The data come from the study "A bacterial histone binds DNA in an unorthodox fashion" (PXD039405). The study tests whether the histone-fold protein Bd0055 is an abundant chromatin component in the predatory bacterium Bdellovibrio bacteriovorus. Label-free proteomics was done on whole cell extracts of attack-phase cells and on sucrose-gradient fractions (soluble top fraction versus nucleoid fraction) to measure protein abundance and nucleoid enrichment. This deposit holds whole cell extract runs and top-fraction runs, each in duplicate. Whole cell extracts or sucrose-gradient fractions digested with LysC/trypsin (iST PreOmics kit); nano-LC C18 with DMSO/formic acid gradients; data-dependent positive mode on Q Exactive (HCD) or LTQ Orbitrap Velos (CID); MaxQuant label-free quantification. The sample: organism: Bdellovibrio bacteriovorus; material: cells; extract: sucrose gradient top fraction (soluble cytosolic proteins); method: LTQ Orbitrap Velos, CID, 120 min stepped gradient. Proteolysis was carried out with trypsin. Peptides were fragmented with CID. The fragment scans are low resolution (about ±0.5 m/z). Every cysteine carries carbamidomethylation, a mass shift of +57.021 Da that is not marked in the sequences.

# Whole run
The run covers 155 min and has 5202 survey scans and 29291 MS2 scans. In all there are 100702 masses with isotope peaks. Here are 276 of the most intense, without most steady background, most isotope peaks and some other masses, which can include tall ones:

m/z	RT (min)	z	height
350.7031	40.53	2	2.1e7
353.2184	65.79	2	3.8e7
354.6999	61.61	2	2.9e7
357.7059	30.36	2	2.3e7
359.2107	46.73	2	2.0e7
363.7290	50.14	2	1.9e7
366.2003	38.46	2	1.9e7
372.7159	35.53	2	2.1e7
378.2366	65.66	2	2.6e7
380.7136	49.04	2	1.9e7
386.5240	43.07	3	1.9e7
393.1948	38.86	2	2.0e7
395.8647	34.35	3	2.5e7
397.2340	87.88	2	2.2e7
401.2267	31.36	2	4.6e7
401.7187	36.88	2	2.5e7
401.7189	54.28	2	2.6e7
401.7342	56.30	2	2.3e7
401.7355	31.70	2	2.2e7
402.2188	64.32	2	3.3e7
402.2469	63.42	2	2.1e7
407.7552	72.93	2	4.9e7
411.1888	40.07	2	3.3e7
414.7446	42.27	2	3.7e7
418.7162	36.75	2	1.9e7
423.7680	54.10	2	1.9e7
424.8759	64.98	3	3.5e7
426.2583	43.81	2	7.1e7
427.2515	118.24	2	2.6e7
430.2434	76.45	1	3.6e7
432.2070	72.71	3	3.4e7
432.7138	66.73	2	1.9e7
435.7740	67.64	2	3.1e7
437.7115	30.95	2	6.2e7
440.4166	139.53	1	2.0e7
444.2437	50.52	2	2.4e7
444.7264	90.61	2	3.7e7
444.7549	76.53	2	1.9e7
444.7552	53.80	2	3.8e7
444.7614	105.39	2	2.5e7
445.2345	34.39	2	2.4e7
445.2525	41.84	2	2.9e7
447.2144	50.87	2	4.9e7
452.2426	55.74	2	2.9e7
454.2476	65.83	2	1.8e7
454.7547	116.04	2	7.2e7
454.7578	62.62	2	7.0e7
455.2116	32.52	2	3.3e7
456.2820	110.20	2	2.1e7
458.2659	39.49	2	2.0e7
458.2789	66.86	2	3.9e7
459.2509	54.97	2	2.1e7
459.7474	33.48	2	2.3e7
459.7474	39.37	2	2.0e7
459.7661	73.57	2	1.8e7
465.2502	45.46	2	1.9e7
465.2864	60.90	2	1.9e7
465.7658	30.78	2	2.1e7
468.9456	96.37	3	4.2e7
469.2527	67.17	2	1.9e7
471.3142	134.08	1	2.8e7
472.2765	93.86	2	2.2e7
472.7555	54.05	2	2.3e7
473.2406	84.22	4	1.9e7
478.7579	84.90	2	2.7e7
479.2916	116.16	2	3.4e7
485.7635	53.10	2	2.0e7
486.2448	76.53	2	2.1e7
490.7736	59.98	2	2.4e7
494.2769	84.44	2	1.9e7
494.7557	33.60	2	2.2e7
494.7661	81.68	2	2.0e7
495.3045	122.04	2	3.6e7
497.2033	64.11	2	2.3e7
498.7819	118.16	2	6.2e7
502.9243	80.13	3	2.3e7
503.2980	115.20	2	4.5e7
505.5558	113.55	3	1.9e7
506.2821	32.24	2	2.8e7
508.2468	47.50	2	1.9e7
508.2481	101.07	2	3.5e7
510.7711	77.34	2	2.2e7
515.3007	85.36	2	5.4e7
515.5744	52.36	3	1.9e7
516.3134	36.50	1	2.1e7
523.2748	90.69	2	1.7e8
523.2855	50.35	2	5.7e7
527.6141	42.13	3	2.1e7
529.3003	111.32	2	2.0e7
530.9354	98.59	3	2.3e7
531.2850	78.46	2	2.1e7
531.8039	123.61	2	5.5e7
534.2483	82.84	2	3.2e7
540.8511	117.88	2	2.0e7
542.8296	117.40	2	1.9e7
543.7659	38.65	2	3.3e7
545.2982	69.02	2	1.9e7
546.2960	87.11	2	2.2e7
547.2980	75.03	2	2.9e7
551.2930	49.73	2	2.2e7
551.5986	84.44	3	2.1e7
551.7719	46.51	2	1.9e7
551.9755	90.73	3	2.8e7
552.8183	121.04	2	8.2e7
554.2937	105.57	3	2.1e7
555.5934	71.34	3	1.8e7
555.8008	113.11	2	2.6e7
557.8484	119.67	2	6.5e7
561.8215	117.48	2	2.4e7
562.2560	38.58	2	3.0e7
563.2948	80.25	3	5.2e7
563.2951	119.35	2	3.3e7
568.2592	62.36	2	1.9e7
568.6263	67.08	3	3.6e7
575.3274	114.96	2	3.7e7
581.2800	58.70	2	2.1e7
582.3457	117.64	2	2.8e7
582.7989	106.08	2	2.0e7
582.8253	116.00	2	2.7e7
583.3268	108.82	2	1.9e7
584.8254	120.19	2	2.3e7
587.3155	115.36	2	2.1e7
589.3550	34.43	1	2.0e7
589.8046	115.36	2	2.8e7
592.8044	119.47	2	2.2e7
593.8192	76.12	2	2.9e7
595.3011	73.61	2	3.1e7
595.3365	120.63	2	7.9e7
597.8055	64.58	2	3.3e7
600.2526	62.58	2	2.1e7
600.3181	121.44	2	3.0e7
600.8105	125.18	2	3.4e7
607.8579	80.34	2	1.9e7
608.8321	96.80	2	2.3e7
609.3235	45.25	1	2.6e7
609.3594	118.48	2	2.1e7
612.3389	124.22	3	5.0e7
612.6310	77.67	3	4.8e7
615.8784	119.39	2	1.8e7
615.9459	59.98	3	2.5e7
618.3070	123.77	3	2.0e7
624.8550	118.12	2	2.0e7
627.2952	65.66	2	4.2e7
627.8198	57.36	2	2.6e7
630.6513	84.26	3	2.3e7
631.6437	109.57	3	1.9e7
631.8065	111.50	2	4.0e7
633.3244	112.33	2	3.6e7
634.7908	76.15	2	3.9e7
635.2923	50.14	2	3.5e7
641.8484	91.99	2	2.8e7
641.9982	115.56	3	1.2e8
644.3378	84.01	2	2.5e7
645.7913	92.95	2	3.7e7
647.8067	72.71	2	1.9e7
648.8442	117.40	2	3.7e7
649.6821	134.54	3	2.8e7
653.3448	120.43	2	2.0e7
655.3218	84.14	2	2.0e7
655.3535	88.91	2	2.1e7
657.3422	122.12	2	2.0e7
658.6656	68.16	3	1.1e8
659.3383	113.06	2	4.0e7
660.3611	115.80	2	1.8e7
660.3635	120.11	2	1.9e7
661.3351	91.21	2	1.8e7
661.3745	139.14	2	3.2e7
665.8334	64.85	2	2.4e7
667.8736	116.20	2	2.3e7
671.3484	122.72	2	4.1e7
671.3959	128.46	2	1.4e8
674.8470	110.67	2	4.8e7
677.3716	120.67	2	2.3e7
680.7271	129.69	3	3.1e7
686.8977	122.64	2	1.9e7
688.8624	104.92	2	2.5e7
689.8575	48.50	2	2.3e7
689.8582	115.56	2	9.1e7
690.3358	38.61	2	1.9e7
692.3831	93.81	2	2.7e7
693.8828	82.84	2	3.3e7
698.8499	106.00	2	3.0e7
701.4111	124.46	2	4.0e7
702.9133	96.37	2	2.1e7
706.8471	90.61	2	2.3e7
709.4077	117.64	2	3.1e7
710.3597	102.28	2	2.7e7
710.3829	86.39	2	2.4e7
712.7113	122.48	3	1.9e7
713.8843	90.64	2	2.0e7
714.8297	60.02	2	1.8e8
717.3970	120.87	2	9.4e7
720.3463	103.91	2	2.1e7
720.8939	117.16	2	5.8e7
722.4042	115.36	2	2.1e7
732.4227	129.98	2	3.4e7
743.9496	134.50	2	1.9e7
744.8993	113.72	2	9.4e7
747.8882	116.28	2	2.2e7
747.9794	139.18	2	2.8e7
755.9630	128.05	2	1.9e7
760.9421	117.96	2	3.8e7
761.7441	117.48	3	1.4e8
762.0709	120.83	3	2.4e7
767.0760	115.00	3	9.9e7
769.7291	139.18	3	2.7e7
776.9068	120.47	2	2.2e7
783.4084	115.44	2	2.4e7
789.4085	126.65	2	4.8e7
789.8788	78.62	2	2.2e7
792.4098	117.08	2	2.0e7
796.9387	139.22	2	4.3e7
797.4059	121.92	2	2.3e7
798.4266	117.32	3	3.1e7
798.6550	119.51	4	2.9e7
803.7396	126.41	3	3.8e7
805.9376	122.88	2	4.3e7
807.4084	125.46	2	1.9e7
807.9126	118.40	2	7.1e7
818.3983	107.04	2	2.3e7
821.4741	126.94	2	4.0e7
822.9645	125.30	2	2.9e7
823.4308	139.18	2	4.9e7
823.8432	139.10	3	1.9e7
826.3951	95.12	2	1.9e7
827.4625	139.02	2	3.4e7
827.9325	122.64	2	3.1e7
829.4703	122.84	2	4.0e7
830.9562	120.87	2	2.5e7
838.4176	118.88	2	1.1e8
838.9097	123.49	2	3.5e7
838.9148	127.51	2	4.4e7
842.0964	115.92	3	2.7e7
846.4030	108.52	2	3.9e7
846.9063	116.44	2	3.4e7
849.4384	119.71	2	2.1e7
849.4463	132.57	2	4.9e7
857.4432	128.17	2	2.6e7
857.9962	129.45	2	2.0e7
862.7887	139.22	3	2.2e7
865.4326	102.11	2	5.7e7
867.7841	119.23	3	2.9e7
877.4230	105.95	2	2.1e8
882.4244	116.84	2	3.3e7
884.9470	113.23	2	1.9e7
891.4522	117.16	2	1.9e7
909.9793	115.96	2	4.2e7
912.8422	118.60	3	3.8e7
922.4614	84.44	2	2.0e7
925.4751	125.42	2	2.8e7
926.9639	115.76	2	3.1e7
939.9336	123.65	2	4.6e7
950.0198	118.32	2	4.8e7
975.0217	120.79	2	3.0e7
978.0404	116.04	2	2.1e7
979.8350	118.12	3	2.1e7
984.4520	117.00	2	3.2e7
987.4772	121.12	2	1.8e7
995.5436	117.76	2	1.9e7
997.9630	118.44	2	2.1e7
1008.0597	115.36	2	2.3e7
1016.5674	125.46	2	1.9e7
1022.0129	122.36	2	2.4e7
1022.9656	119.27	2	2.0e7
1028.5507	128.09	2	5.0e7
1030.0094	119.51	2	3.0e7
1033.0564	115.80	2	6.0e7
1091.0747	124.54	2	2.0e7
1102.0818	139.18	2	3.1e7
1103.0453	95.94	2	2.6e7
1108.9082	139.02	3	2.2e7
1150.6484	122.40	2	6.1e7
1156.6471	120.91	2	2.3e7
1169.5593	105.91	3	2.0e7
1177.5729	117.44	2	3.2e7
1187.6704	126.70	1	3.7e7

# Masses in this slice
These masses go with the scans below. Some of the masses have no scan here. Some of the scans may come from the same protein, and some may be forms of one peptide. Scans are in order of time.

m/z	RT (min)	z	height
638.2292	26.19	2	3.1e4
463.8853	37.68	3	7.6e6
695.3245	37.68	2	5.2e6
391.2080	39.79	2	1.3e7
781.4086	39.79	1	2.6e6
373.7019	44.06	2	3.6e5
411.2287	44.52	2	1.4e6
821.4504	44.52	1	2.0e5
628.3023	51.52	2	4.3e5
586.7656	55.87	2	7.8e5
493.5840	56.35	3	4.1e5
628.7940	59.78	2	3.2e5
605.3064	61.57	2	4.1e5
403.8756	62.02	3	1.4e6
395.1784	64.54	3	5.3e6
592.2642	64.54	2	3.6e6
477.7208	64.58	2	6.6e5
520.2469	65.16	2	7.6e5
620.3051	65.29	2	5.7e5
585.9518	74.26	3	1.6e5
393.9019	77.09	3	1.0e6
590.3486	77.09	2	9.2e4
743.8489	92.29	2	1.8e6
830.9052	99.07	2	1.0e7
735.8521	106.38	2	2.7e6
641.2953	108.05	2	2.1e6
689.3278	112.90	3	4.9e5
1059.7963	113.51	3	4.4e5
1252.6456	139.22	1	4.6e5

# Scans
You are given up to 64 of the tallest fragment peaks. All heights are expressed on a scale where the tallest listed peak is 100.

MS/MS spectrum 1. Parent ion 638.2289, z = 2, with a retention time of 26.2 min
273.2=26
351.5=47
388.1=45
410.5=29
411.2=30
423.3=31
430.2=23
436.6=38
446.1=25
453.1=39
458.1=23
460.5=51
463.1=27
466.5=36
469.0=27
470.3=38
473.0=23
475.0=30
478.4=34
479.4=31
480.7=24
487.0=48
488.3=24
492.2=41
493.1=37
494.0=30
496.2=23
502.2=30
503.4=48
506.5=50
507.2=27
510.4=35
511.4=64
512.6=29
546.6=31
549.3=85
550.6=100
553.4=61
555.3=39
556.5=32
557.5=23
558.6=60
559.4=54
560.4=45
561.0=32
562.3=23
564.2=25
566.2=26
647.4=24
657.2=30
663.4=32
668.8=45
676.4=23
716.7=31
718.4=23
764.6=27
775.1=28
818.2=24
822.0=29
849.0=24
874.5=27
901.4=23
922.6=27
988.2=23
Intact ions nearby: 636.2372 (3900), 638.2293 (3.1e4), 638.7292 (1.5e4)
Top candidate: unknown

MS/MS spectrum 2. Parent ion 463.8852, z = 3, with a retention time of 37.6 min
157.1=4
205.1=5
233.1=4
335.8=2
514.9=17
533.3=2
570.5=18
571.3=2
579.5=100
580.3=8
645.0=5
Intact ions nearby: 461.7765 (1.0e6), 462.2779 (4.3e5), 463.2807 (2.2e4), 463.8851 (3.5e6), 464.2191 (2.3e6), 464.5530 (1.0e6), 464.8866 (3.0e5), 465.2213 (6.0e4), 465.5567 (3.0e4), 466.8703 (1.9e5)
Top candidate: TMESEAAHGTVTR
P(correct): 0.90
Protein: Isocitrate dehydrogenase [NADP] (icdA, Q6MH39)
Annotated peaks: y_1-H2O = 157.1 | a_2 = 205.1 | b_2 = 233.1 | y_10++ = 514.9 | y_5 = 533.3 | y_11-H2O++ = 570.5 | y_11++ = 579.5 | y_12++ = 645.0

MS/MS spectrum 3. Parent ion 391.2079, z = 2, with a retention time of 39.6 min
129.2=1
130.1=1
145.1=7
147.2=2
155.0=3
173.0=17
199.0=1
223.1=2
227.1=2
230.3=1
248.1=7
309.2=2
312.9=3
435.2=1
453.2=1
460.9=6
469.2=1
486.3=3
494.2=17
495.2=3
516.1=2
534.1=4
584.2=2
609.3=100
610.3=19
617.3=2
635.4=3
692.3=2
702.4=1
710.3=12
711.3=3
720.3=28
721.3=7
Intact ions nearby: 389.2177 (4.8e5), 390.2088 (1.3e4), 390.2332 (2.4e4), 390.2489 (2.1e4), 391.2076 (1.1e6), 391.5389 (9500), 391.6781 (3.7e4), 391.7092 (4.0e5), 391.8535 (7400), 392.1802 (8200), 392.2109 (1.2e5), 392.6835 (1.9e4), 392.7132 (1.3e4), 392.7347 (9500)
Top candidate: ATDFVTK
P(correct): 0.99
Protein: Isocitrate dehydrogenase [NADP] (icdA, Q6MH39)
Annotated peaks: a_2 = 145.1 | y_1 = 147.2 | b_2-H2O = 155.0 | b_2 = 173.0 | y_2 = 248.1 | y_4 = 494.2 | y_4 isotope = 495.2 | b_5 = 534.1 | y_5 = 609.3 | y_5 isotope = 610.3 | b_6-H2O = 617.3 | b_6 = 635.4 | y_6 = 710.3 | y_6 isotope = 711.3

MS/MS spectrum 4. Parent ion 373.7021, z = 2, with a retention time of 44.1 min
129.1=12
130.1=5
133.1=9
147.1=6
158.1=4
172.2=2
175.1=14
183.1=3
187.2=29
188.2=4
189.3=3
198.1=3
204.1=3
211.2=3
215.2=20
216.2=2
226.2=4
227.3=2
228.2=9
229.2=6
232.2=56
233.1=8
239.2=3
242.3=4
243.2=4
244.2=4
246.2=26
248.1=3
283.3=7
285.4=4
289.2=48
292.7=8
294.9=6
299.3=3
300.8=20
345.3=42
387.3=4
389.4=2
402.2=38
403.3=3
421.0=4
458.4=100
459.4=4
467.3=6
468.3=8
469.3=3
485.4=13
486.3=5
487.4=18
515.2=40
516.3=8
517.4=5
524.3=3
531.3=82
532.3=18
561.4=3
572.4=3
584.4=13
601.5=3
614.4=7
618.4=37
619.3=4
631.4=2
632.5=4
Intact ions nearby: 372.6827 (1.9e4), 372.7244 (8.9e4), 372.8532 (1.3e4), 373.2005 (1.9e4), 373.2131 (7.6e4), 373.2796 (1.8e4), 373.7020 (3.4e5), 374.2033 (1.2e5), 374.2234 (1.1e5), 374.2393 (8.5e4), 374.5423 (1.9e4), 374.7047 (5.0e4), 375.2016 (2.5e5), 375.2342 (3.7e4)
Top candidate: GACLIGR
P(correct): 0.99
Protein: Putative Zn-dependent protease (tldD, Q6MPA1)
Annotated peaks: b_2 = 129.1 | y_1 = 175.1 | y_2-NH3 = 215.2 | y_2 = 232.2 | b_3 = 289.2 | y_3 or y_6++ = 345.3 | b_4 = 402.2 | b_4 isotope = 403.3 | y_4 = 458.4 | y_4 isotope = 459.4 | a_5 = 487.4 | b_5 = 515.2 | b_5 isotope = 516.3 | b_6 = 572.4 | y_5 = 618.4 | y_5 isotope = 619.3

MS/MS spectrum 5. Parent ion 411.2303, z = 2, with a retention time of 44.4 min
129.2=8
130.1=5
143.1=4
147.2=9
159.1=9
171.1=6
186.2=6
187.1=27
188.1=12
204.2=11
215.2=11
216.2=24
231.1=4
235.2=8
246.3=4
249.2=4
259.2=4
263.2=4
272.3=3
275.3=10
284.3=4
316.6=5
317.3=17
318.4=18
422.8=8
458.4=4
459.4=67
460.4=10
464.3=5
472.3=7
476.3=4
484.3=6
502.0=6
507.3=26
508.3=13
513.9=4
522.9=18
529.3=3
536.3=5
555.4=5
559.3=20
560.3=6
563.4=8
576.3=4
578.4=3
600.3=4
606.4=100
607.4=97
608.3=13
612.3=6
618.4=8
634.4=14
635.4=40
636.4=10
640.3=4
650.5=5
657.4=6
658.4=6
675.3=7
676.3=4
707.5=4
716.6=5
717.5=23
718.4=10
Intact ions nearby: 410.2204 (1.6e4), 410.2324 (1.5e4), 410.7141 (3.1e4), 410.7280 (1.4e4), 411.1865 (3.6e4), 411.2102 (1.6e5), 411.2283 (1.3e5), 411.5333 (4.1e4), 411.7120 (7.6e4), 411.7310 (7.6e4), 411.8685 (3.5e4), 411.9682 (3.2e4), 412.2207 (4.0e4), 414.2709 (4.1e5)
Top candidate: NTFIAAGK
P(correct): 0.99
Protein: Putative Zn-dependent protease (tldD, Q6MPA1)
Annotated peaks: y_1-H2O = 129.2 | y_1 = 147.2 | y_2-H2O = 186.2 | y_2-NH3 = 187.1 | y_2 = 204.2 | b_2 = 216.2 | y_3 = 275.3 | y_5 = 459.4 | y_5 isotope = 460.4 | b_4 = 476.3 | b_5-H2O = 529.3 | b_6-H2O = 600.3 | y_6 = 606.4 | b_6 = 618.4 | b_7-H2O = 657.4 | b_7-NH3 = 658.4 | b_7 = 675.3 | b_7 isotope = 676.3 | y_7 = 707.5

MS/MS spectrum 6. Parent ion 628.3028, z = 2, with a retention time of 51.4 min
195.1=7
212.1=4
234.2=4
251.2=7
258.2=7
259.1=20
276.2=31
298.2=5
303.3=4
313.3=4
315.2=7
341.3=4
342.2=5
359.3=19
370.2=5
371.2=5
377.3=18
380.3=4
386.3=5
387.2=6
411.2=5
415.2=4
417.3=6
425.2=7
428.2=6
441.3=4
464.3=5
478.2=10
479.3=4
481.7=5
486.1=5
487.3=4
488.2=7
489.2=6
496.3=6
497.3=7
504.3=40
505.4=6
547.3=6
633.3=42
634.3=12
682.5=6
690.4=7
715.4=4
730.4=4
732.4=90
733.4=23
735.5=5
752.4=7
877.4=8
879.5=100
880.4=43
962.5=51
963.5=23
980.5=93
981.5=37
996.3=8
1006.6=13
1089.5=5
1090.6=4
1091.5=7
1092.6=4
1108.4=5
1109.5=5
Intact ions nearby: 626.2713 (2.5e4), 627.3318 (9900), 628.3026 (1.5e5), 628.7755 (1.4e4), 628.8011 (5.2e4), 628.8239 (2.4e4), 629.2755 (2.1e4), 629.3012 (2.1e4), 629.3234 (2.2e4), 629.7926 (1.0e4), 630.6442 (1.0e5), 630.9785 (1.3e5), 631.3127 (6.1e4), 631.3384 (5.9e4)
Top candidate: M[+15.9949]QTFVESNGVK
P(correct): 0.99
Protein: Putative Zn-dependent protease (tldD, Q6MPA1)
Annotated peaks: b_2-H2O = 258.2 | b_2-NH3 = 259.1 | b_2 = 276.2 | y_3 = 303.3 | b_3-H2O = 359.3 | b_3 = 377.3 | y_4 = 417.3 | a_4 = 496.3 | y_5 = 504.3 | y_5 isotope = 505.4 | y_6 = 633.3 | y_6 isotope = 634.3 | y_7-NH3 = 715.4 | y_7 = 732.4 | y_7 isotope = 733.4 | b_6 = 752.4 | y_8 = 879.5 | y_8 isotope = 880.4 | y_9 = 980.5 | y_9 isotope = 981.5 | b_10 = 1109.5

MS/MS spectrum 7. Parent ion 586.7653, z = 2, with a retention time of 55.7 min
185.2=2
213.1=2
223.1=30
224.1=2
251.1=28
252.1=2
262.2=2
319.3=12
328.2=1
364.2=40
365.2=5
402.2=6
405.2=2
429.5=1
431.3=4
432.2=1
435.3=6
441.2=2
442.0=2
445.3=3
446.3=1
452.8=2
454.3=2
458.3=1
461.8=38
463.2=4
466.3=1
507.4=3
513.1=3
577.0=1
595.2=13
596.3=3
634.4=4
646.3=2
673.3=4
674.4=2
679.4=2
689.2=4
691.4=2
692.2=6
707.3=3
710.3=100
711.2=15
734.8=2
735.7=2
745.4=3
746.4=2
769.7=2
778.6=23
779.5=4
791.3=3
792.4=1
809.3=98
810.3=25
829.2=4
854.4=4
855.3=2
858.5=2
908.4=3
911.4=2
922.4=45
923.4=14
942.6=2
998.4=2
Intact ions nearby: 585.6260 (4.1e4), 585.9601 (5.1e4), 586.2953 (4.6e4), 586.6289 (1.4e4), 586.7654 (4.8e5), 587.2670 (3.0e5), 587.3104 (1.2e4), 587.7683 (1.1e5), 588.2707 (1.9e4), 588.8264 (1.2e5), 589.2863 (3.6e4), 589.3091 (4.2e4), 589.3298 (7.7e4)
Top candidate: SYIVDEM[+15.9949]GSR
P(correct): 0.99
Protein: Putative Zn-dependent protease (tldD, Q6MPA1)
Annotated peaks: a_2 = 223.1 | b_2 = 251.1 | y_2 = 262.2 | y_3 = 319.3 | b_3 = 364.2 | b_3 isotope = 365.2 | a_4 = 435.3 | b_4-H2O = 445.3 | y_8++ = 461.8 | b_4 = 463.2 | y_5 = 595.2 | y_5 isotope = 596.3 | a_6 = 679.4 | y_6-H2O = 692.2 | b_6 = 707.3 | y_6 = 710.3 | y_6 isotope = 711.2 | y_7-H2O = 791.3 | y_7-H2O isotope = 792.4 | y_7 = 809.3 | y_7 isotope = 810.3 | b_7 = 854.4 | b_7 isotope = 855.3 | b_8 = 911.4 | y_8 = 922.4 | y_8 isotope = 923.4 | b_9 = 998.4

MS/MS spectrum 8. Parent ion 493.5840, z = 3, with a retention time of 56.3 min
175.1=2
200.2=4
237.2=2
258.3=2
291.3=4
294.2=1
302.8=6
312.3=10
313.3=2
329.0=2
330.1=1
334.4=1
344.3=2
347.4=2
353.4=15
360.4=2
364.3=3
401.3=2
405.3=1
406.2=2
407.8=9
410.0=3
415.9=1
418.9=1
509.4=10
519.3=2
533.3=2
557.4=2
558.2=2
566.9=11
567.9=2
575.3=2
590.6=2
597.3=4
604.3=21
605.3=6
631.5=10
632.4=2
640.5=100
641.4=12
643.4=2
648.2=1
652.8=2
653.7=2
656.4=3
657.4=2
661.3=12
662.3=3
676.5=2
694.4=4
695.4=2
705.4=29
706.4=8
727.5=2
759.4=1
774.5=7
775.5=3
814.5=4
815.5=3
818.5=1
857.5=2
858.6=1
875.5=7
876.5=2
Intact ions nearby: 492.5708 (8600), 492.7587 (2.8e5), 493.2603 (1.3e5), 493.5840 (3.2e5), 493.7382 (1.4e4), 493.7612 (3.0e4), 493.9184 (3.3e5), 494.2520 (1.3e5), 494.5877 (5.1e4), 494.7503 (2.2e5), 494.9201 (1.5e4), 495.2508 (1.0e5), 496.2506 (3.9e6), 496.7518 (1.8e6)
Top candidate: AKFDAAGITYEHR
P(correct): 0.99
Protein: Isocitrate dehydrogenase [NADP] (icdA, Q6MH39)
Annotated peaks: y_1 = 175.1 | b_2 = 200.2 | y_2 = 312.3 | y_5++ = 353.4 | y_6++ = 410.0 | y_9++ = 509.4 | y_10++ = 566.9 | b_11-H2O++ = 575.3 | y_4 or b_6 = 604.3 | y_11-H2O++ = 631.5 | y_11++ = 640.5 | b_7 = 661.3 | b_7 isotope = 662.3 | y_5 = 705.4 | y_5 isotope = 706.4 | b_8 = 774.5 | b_8 isotope = 775.5

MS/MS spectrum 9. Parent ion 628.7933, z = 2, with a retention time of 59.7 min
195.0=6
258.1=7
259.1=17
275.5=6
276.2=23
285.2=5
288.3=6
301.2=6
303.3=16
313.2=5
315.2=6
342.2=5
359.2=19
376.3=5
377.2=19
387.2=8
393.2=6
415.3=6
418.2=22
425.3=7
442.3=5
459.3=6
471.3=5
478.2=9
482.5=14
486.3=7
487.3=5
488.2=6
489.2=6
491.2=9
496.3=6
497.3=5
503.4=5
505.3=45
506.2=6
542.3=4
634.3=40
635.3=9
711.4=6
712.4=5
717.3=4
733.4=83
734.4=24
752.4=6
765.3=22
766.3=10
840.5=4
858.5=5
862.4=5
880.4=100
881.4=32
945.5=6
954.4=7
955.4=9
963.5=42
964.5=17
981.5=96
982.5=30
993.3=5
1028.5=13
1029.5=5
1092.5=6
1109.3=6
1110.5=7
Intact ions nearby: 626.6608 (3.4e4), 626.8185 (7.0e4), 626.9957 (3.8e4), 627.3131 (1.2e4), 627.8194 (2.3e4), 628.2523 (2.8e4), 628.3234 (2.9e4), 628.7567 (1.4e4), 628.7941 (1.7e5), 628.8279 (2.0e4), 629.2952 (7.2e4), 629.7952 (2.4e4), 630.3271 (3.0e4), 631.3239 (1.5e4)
Compared with scan 6, the neutral mass is about 0.98 Da heavier. Recurring here: that scan's b_2, b_3, b_6 and y_3.
Top candidate: M[+15.9949]QTFVESN[+0.9840]GVK
P(correct): 0.98
Protein: Putative Zn-dependent protease (tldD, Q6MPA1)
Annotated peaks: b_2-H2O = 258.1 | b_2-NH3 = 259.1 | b_2 = 276.2 | y_3-H2O = 285.2 | y_3 = 303.3 | b_3-H2O = 359.2 | b_3 = 377.2 | y_4 = 418.2 | y_9-H2O++ = 482.5 | y_5-NH3 = 488.2 | y_9++ = 491.2 | a_4 = 496.3 | y_5 = 505.3 | y_6 = 634.3 | y_6 isotope = 635.3 | y_7 = 733.4 | b_6 = 752.4 | y_8-H2O = 862.4 | y_8 = 880.4 | y_8 isotope = 881.4 | b_8 = 954.4 | y_9 = 981.5 | y_9 isotope = 982.5 | b_9-H2O = 993.3 | b_10 = 1110.5

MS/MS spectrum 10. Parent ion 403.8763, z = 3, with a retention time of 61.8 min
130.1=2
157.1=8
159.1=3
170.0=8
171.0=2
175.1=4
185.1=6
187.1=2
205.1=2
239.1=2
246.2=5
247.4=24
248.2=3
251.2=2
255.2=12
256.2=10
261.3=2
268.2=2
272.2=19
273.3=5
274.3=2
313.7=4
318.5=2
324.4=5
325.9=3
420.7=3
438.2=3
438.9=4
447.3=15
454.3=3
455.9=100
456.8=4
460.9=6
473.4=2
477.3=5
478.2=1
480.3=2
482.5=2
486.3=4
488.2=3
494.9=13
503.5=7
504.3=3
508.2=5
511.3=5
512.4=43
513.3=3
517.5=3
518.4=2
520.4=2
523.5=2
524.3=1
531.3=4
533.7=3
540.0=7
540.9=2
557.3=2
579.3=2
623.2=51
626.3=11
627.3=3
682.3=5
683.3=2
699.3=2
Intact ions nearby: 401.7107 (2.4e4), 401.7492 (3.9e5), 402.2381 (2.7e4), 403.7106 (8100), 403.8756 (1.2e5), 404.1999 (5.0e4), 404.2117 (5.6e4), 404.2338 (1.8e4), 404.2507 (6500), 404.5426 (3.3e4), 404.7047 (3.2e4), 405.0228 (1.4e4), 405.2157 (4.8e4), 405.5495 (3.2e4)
Top candidate: WLNGIDQHAR
P(correct): 0.98
Protein: Putative Zn-dependent protease (tldD, Q6MPA1)
Annotated peaks: y_1 = 175.1 | y_2 = 246.2 | y_6+++ = 247.4 | a_2 = 272.2 | y_5++ = 313.7 | y_8++ = 455.9 | y_4 = 511.3 | y_9++ = 512.4 | y_5 = 626.3 | y_5 isotope = 627.3 | b_6 = 699.3

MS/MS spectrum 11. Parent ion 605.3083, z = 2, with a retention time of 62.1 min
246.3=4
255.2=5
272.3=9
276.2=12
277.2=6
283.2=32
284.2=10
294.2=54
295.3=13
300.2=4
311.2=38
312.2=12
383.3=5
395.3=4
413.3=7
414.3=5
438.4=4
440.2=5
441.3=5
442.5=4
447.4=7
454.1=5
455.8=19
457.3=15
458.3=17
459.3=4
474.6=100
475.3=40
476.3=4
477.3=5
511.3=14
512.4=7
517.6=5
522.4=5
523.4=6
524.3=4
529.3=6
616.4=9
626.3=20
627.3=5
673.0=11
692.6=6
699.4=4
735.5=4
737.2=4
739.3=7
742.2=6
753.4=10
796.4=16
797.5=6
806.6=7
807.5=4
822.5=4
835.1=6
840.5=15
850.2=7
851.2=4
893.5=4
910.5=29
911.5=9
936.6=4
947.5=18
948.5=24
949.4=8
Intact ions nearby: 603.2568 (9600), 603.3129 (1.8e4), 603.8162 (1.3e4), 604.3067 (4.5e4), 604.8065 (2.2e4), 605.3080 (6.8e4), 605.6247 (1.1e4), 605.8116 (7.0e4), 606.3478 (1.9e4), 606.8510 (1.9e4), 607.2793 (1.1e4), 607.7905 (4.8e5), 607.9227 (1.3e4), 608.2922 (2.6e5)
Same neutral mass as scan 10, at another charge and at about the same time. Recurring here: scan 10's b_6, y_2, y_4, y_5 and y_8++.
Top candidate: WLNGIDQHAR
P(correct): 0.99
Protein: Putative Zn-dependent protease (tldD, Q6MPA1)
Annotated peaks: y_2 = 246.3 | a_2 = 272.3 | b_2 = 300.2 | y_3 = 383.3 | b_4-NH3 = 454.1 | y_8++ = 455.8 | y_4 = 511.3 | y_5 = 626.3 | y_5 isotope = 627.3 | b_6 = 699.4 | y_6 = 739.3 | y_7 = 796.4 | y_7 isotope = 797.5 | y_8-NH3 = 893.5 | y_8 = 910.5 | y_8 isotope = 911.5 | b_8-NH3 = 947.5

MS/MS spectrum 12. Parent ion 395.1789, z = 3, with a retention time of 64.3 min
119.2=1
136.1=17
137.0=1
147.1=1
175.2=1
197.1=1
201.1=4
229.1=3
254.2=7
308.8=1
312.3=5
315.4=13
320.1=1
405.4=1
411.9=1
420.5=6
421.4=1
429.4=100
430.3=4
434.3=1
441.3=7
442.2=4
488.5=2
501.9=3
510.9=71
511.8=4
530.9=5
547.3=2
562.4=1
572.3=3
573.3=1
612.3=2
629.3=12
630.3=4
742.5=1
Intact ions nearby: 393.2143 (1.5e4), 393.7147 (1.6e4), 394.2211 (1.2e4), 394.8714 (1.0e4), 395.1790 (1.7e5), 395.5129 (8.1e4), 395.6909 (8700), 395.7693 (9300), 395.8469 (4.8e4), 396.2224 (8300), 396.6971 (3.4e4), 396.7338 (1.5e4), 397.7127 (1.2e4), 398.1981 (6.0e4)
Top candidate: YYDLGMEHR
P(correct): 0.99
Protein: Isocitrate dehydrogenase [NADP] (icdA, Q6MH39)
Annotated peaks: Imm-Y = 136.1 | y_2 = 312.3 | y_5++ = 315.4 | y_7-H2O++ = 420.5 | y_7++ = 429.4 | y_3 = 441.3 | b_3 = 442.2 | y_8-H2O++ = 501.9 | y_8++ = 510.9 | y_4 = 572.3 | y_4 isotope = 573.3 | y_5 = 629.3 | y_5 isotope = 630.3 | y_6 = 742.5

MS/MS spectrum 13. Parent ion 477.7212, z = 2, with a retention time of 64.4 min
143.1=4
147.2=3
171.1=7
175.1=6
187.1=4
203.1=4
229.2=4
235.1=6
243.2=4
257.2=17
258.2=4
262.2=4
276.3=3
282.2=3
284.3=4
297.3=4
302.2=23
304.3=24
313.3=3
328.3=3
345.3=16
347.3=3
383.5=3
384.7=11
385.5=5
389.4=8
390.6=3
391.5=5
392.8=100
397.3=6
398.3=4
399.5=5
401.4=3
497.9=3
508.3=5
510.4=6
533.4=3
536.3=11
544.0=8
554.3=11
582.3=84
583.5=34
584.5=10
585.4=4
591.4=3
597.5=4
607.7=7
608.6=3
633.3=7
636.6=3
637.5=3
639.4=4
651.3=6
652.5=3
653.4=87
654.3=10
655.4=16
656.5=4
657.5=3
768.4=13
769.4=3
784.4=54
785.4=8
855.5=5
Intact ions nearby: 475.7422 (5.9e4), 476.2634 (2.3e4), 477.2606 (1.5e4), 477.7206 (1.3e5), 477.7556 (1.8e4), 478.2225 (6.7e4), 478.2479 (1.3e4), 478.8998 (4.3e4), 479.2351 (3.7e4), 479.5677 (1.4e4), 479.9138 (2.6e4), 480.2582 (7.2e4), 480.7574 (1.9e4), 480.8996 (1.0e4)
Top candidate: GLMAYDER
P(correct): 0.99
Protein: Putative Zn-dependent protease (tldD, Q6MPA1)
Annotated peaks: a_2 = 143.1 | b_2 = 171.1 | y_1 = 175.1 | b_3-H2O = 284.3 | b_3 = 302.2 | y_2 = 304.3 | a_4 = 345.3 | y_6++ = 392.8 | a_5 = 508.3 | b_5 = 536.3 | y_4 = 582.3 | b_6-H2O = 633.3 | b_6 = 651.3 | y_5 = 653.4 | y_5 isotope = 654.3 | y_6 = 784.4 | y_6 isotope = 785.4

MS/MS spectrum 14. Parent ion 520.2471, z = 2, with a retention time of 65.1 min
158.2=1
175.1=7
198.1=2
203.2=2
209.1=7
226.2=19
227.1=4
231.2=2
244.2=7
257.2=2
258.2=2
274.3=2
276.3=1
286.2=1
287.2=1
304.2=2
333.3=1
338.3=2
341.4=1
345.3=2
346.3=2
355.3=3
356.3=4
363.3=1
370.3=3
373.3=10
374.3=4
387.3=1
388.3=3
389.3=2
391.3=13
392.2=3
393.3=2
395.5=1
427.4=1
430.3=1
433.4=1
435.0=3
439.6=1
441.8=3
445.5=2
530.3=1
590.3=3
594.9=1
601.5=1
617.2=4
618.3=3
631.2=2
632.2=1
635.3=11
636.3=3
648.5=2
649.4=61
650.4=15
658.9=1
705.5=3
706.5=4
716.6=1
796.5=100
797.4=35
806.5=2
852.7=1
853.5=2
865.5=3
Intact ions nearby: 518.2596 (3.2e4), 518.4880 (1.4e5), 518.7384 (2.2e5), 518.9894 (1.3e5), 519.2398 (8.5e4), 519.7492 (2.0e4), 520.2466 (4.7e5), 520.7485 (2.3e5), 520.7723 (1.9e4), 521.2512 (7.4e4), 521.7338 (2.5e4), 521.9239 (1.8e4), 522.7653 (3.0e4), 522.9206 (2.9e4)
Top candidate: DKFEDMVR
P(correct): 0.95
Protein: Putative Zn-dependent protease (tldD, Q6MPA1)
Annotated peaks: y_1 = 175.1 | b_2-H2O = 226.2 | b_2 = 244.2 | y_2 = 274.3 | b_3-H2O = 373.3 | y_3-NH3 = 388.3 | b_3 = 391.3 | b_3 isotope = 392.2 | b_5-H2O = 617.2 | b_5 = 635.3 | b_5 isotope = 636.3 | y_5 = 649.4 | y_5 isotope = 650.4 | y_6 = 796.5 | y_6 isotope = 797.4 | b_7 = 865.5

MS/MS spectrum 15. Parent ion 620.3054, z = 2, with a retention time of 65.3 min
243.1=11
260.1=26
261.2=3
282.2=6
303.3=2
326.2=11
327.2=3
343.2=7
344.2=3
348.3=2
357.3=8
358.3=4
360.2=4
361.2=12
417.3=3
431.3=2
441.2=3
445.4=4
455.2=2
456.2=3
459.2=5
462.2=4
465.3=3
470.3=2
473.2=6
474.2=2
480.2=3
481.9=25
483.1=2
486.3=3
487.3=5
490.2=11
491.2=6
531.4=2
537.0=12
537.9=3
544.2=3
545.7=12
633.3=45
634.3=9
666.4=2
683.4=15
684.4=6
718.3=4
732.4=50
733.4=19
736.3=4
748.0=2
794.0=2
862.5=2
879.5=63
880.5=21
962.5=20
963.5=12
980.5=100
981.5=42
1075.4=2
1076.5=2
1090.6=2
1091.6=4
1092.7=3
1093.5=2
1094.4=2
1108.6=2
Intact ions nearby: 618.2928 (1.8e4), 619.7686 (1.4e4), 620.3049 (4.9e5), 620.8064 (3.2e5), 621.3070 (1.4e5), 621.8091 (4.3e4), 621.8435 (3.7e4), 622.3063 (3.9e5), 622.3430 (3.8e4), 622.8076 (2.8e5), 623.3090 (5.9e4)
Compared with scan 6, the neutral mass is about 15.99 Da lighter. Shared peaks include scan 6's y_3, y_4, y_6, y_7, y_8 and y_9. Moved by the same mass: scan 6's b_2 to 260.1, b_3 to 361.2, b_6 to 736.3, b_10 to 1093.5.
Top candidate: MQTFVESNGVK
P(correct): 0.99
Protein: Putative Zn-dependent protease (tldD, Q6MPA1)
Annotated peaks: b_2-NH3 = 243.1 | b_2 = 260.1 | y_3 = 303.3 | b_3-H2O = 343.2 | b_3 = 361.2 | y_4 = 417.3 | a_4 = 480.2 | y_9-H2O++ = 481.9 | y_5-H2O = 486.3 | y_5-NH3 = 487.3 | b_4-H2O = 490.2 | y_6 = 633.3 | y_6 isotope = 634.3 | b_6-H2O = 718.3 | y_7 = 732.4 | y_7 isotope = 733.4 | b_6 = 736.3 | y_8-NH3 = 862.5 | y_8 = 879.5 | y_8 isotope = 880.5 | y_9-H2O = 962.5 | y_9-H2O isotope = 963.5 | y_9 = 980.5 | y_9 isotope = 981.5 | b_10-H2O = 1075.4 | y_10-H2O = 1090.6 | y_10-NH3 = 1091.6 | y_10-NH3 isotope = 1092.7 | b_10 = 1093.5 | y_10 = 1108.6

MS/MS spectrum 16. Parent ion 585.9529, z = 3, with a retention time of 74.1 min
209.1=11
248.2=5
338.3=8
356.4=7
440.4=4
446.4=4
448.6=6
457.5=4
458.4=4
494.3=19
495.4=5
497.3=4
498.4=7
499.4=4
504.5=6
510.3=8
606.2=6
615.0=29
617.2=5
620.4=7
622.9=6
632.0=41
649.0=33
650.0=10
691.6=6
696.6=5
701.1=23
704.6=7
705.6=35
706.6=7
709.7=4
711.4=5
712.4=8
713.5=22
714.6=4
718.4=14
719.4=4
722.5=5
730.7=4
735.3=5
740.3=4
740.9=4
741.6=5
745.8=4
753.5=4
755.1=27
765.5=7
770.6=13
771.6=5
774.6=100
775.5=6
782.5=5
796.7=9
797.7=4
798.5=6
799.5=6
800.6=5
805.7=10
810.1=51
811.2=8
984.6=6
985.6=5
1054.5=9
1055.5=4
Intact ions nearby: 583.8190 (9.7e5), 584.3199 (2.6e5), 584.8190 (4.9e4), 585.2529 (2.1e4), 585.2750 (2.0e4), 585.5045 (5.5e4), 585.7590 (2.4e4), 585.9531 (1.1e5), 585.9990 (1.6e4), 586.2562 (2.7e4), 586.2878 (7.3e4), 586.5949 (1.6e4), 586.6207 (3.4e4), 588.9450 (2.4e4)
Top candidate: HAFGDQYRATDFVTK
P(correct): 0.95
Protein: Isocitrate dehydrogenase [NADP] (icdA, Q6MH39)
Annotated peaks: b_2 = 209.1 | y_2 = 248.2 | b_3-H2O = 338.3 | y_4 = 494.3 | y_4 isotope = 495.4 | y_10++ = 615.0 | b_11++ = 632.0 | y_12++ = 701.1 | b_12++ = 705.6 | b_13++ = 755.1 | y_13++ = 774.6 | b_14-H2O++ or b_14-NH3++ = 796.7 | b_14++ = 805.7 | y_14++ = 810.1

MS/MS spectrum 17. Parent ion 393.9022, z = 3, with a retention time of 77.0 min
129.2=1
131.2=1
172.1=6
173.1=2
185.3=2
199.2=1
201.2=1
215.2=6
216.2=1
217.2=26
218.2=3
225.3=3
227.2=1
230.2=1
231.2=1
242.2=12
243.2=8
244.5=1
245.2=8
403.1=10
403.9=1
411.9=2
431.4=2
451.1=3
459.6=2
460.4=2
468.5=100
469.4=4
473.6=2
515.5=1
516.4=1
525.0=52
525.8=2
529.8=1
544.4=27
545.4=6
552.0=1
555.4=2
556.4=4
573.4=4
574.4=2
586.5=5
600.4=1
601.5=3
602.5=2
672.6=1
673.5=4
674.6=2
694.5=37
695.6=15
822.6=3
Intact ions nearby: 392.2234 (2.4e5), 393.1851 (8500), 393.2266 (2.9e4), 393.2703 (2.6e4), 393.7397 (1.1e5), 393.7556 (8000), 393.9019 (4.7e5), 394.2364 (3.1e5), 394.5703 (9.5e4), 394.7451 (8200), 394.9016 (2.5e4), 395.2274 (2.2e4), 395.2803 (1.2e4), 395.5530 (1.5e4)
Top candidate: MIIQPHILSK
P(correct): 0.90
Protein: Putative Zn-dependent protease (tldD, Q6MPA1)
Annotated peaks: a_2 or y_2-NH3 = 217.2 | b_2 = 245.2 | y_7-H2O++ = 403.1 | y_7++ = 411.9 | y_8++ = 468.5 | y_9++ = 525.0 | y_6 = 694.5 | y_6 isotope = 695.6 | y_7 = 822.6

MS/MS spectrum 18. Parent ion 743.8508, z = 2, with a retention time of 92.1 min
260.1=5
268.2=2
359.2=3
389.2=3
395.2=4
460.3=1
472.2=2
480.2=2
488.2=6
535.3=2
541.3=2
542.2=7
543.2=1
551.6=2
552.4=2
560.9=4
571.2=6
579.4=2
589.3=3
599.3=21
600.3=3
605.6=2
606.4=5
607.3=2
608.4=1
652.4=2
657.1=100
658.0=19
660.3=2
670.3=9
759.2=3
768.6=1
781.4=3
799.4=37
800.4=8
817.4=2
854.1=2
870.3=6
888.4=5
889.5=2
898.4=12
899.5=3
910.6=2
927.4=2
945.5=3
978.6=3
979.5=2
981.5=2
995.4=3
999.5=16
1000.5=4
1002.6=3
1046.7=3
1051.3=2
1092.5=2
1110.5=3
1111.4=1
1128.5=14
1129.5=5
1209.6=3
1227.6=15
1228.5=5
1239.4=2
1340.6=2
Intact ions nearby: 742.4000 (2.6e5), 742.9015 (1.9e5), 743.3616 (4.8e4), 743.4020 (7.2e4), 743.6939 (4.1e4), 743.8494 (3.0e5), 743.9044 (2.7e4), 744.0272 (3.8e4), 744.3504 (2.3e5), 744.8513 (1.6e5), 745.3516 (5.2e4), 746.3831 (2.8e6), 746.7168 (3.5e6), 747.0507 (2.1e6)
Top candidate: VCVETVEAGFM[+15.9949]TK
P(correct): 0.99
Protein: Isocitrate dehydrogenase [NADP] (icdA, Q6MH39)
Annotated peaks: b_2 = 260.1 | b_3 = 359.2 | y_3 = 395.2 | b_4 = 488.2 | y_4 = 542.2 | y_4 isotope = 543.2 | b_5-H2O = 571.2 | b_5 = 589.3 | y_5 = 599.3 | y_5 isotope = 600.3 | y_6 = 670.3 | y_7-H2O = 781.4 | y_7 = 799.4 | y_7 isotope = 800.4 | b_7 = 817.4 | b_8-H2O = 870.3 | b_8 = 888.4 | b_8 isotope = 889.5 | y_8 = 898.4 | y_8 isotope = 899.5 | b_9-H2O = 927.4 | b_9 = 945.5 | y_9 = 999.5 | y_9 isotope = 1000.5 | b_10 = 1092.5 | y_10-H2O = 1110.5 | y_10 = 1128.5 | y_10 isotope = 1129.5 | y_11-H2O = 1209.6 | y_11 = 1227.6 | y_11 isotope = 1228.5 | b_12 = 1340.6

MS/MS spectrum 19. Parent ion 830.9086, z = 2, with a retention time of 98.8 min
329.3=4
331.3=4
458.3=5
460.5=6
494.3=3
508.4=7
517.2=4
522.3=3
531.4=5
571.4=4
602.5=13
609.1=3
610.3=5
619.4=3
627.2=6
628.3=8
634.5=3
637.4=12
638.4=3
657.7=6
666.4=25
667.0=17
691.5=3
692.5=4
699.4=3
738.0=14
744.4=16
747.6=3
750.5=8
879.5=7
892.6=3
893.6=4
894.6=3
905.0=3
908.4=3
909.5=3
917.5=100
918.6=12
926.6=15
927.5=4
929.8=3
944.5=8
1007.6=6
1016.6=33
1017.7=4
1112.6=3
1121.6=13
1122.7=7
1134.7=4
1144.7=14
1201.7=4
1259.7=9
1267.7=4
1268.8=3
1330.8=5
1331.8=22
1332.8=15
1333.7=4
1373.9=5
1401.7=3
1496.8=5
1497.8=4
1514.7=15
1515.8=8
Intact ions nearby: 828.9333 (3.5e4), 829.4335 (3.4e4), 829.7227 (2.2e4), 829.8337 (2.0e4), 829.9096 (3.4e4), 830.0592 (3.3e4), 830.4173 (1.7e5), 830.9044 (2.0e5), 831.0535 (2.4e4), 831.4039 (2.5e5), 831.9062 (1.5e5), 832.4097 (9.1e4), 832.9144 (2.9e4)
Top candidate: DATNDQVTVDAAEAIK
P(correct): 0.99
Protein: Isocitrate dehydrogenase [NADP] (icdA, Q6MH39)
Annotated peaks: y_3 = 331.3 | y_4 = 460.5 | b_5 = 517.2 | y_5 = 531.4 | y_6 = 602.5 | b_6-H2O = 627.2 | b_6-NH3 = 628.3 | y_7-H2O = 699.4 | y_14++ = 738.0 | b_7 = 744.4 | y_9 = 917.5 | y_9 isotope = 918.6 | b_9-H2O = 926.6 | b_9 = 944.5 | y_10 = 1016.6 | y_10 isotope = 1017.7 | b_11-H2O = 1112.6 | y_11 = 1144.7 | b_12 = 1201.7 | y_12 = 1259.7 | b_13 = 1330.8 | y_13 = 1373.9 | b_14 = 1401.7 | b_15-H2O = 1496.8 | b_15 = 1514.7 | b_15 isotope = 1515.8

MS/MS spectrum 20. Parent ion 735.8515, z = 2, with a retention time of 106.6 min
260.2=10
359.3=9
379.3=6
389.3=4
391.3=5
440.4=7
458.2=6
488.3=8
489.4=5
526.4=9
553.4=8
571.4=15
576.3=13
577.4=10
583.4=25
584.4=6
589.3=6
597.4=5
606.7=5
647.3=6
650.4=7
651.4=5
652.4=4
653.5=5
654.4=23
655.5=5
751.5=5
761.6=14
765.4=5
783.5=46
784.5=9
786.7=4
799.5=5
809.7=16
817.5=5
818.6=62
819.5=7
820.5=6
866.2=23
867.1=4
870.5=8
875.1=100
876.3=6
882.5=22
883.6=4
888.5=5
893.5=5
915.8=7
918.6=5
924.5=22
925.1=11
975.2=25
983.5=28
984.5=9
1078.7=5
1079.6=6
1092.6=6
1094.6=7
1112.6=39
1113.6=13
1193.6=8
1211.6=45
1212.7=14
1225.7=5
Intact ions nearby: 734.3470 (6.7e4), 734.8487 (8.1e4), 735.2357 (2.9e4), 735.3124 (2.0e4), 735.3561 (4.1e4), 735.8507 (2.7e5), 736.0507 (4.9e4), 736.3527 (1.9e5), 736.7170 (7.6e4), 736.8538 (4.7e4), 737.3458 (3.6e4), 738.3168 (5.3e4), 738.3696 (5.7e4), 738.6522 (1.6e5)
Against scan 18, the neutral mass is about 16.00 Da lighter. Shared peaks include that scan's b_2, b_3, b_4, b_5, b_7, b_8 and b_10. Shifted by that mass: scan 18's y_3 to 379.3, y_4 to 526.4, y_5 to 583.4, y_6 to 654.4, y_7 to 783.5.
Top candidate: VCVETVEAGFMTK
P(correct): 0.99
Protein: Isocitrate dehydrogenase [NADP] (icdA, Q6MH39)
Annotated peaks: b_2 = 260.2 | b_3 = 359.3 | y_3 = 379.3 | b_4 = 488.3 | y_4 = 526.4 | b_5-H2O = 571.4 | y_5 = 583.4 | y_5 isotope = 584.4 | b_5 = 589.3 | y_6 = 654.4 | y_6 isotope = 655.5 | y_7-H2O = 765.4 | y_7 = 783.5 | y_7 isotope = 784.5 | b_7-H2O = 799.5 | b_7 = 817.5 | b_8-H2O = 870.5 | y_8 = 882.5 | y_8 isotope = 883.6 | b_8 = 888.5 | y_9 = 983.5 | y_9 isotope = 984.5 | b_10 = 1092.6 | y_10-H2O = 1094.6 | y_10 = 1112.6 | y_10 isotope = 1113.6 | y_11-H2O = 1193.6 | y_11 = 1211.6 | y_11 isotope = 1212.7

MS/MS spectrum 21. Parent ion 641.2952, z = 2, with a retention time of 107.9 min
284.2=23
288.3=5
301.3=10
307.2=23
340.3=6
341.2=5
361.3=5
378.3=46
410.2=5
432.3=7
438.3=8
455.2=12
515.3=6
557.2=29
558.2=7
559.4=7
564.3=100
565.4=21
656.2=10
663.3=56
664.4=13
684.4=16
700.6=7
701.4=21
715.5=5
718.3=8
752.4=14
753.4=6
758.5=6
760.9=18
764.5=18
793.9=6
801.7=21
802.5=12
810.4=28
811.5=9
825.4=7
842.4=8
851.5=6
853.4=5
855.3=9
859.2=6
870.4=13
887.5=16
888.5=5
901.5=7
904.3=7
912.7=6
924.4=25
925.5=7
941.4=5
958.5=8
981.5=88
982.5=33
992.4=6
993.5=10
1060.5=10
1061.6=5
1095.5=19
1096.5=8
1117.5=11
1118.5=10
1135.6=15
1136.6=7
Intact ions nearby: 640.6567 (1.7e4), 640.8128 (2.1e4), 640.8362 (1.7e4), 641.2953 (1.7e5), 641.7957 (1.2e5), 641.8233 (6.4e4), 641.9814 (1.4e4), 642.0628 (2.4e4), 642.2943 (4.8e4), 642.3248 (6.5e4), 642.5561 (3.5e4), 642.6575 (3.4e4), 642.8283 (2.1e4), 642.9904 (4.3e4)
Top candidate: WNGNFVWACK
P(correct): 0.99
Protein: Isocitrate dehydrogenase [NADP] (icdA, Q6MH39)
Annotated peaks: b_2-NH3 = 284.2 | b_2 = 301.3 | y_2 = 307.2 | b_3-H2O = 340.3 | y_3 = 378.3 | b_4-NH3 = 455.2 | y_4 = 564.3 | y_4 isotope = 565.4 | y_5 = 663.3 | y_5 isotope = 664.4 | b_6-NH3 = 701.4 | b_6 = 718.3 | y_6 = 810.4 | y_6 isotope = 811.5 | b_7-NH3 = 887.5 | b_7-NH3 isotope = 888.5 | b_7 = 904.3 | y_7 = 924.4 | y_7 isotope = 925.5 | b_8-NH3 = 958.5 | y_8 = 981.5 | y_8 isotope = 982.5 | y_9 = 1095.5 | y_9 isotope = 1096.5 | b_9-H2O = 1117.5 | b_9 = 1135.6 | b_9 isotope = 1136.6

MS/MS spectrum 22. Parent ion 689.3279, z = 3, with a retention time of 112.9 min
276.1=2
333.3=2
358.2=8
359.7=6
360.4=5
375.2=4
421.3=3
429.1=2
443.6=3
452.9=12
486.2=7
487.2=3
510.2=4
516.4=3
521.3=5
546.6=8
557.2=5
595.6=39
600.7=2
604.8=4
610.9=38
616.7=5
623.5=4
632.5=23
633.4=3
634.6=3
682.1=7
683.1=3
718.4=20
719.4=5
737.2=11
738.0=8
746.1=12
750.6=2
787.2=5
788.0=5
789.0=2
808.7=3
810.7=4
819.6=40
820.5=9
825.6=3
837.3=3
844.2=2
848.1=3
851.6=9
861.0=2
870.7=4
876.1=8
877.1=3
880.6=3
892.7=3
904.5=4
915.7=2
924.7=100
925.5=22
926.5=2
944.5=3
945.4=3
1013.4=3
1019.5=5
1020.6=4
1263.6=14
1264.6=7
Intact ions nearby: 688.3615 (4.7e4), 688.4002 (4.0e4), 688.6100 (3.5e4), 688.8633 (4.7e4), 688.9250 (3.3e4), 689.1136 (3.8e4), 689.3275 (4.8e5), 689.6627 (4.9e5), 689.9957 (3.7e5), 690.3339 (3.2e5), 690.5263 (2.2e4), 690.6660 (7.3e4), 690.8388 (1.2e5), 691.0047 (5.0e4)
Top candidate: SMPLM[+15.9949]QVPFDSVHTFGEK
P(correct): 0.99
Protein: Putative Zn-dependent protease (tldD, Q6MPA1)
Annotated peaks: y_2 = 276.1 | y_3 = 333.3 | b_4 = 429.1 | y_8++ = 452.9 | y_9++ = 510.2 | y_16-H2O+++ = 610.9 | y_11++ = 632.5 | y_12++ = 682.1 | y_6 = 718.4 | y_6 isotope = 719.4 | y_13-H2O++ or y_13-NH3++ = 737.2 | y_13++ = 746.1 | y_14++ = 819.6 | y_15++ = 876.1 | y_8 = 904.5 | y_16++ = 924.7 | y_9 = 1019.5 | y_9 isotope = 1020.6 | y_11 = 1263.6 | y_11 isotope = 1264.6

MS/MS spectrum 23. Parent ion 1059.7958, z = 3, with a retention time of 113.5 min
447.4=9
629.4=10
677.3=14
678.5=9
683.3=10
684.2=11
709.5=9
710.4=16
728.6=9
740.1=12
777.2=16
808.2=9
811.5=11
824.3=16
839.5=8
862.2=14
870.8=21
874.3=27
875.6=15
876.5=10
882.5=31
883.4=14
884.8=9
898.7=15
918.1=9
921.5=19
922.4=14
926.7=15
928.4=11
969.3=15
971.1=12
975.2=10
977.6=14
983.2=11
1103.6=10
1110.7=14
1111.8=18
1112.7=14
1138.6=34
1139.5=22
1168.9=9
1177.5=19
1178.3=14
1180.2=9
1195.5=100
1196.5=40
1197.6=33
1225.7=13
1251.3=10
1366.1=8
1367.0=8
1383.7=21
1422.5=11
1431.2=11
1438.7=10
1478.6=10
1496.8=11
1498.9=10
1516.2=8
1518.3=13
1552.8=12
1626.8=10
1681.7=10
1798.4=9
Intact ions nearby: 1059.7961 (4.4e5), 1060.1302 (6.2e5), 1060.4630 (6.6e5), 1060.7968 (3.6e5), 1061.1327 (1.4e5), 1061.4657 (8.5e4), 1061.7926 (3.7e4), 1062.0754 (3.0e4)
Top candidate: IAHECVTAIDDGTIENGWGSLNM[+15.9949]DDEGNK
P(correct): 0.99
Protein: Putative Zn-dependent protease (tldD, Q6MPA1)
Annotated peaks: y_4 = 447.4 | y_6 = 677.3 | b_6 = 710.4 | b_14-H2O++ = 740.1 | y_14++ = 777.2 | b_7 = 811.5 | y_7 = 824.3 | b_16++ = 870.8 | b_8 = 882.5 | b_8 isotope = 883.4 | b_18-H2O++ = 983.2 | b_10 = 1110.7 | y_10 = 1138.6 | y_10 isotope = 1139.5 | y_11-H2O or b_22++ = 1177.5 | y_11 = 1195.5 | y_11 isotope = 1196.5 | b_11 or y_23-H2O++ = 1225.7 | b_23++ = 1251.3 | b_25++ = 1366.1 | b_13 = 1383.7 | y_13 = 1438.7 | b_14 = 1496.8 | b_28++ = 1516.2 | y_14 = 1552.8 | y_15 = 1681.7

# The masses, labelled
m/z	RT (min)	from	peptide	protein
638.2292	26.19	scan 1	unknown	-
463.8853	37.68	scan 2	TMESEAAHGTVTR	icdA
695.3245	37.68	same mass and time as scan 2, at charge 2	TMESEAAHGTVTR	icdA
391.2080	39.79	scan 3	ATDFVTK	icdA
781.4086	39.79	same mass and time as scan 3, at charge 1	ATDFVTK	icdA
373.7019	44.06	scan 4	GACLIGR	tldD
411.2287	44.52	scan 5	NTFIAAGK	tldD
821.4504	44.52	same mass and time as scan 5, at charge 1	NTFIAAGK	tldD
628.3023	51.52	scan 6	M[+15.9949]QTFVESNGVK	tldD
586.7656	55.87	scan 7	SYIVDEM[+15.9949]GSR	tldD
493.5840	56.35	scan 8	AKFDAAGITYEHR	icdA
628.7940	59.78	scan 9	M[+15.9949]QTFVESN[+0.9840]GVK	tldD
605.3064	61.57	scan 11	WLNGIDQHAR	tldD
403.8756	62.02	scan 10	WLNGIDQHAR	tldD
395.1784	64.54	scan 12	YYDLGMEHR	icdA
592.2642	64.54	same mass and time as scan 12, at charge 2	YYDLGMEHR	icdA
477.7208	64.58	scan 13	GLMAYDER	tldD
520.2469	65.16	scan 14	DKFEDMVR	tldD
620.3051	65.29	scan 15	MQTFVESNGVK	tldD
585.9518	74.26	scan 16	HAFGDQYRATDFVTK	icdA
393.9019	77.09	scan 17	MIIQPHILSK	tldD
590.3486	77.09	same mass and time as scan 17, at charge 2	MIIQPHILSK	tldD
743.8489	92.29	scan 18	VCVETVEAGFM[+15.9949]TK	icdA
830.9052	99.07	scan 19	DATNDQVTVDAAEAIK	icdA
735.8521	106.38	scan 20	VCVETVEAGFMTK	icdA
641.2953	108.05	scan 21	WNGNFVWACK	icdA
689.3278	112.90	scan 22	SMPLM[+15.9949]QVPFDSVHTFGEK	tldD
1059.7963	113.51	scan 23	IAHECVTAIDDGTIENGWGSLNM[+15.9949]DDEGNK	tldD
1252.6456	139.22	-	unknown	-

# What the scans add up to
- Scans 2, 3, 8, 12, 16, 18, 19, 20 and 21: 8 peptides of Isocitrate dehydrogenase [NADP] (icdA, Q6MH39). These scans cover residues 41-65, 133-147, 236-248, 260-269, 301-313 and 361-373 of its 409 residues.
- Scans 4, 5, 6, 7, 9, 10, 11, 13, 14, 15, 17, 22 and 23: 10 peptides of Putative Zn-dependent protease (tldD, Q6MPA1). These scans cover residues 1-10, 95-112, 124-133, 160-167, 174-184, 271-299, 313-322, 347-362 and 406-412 of its 462 residues.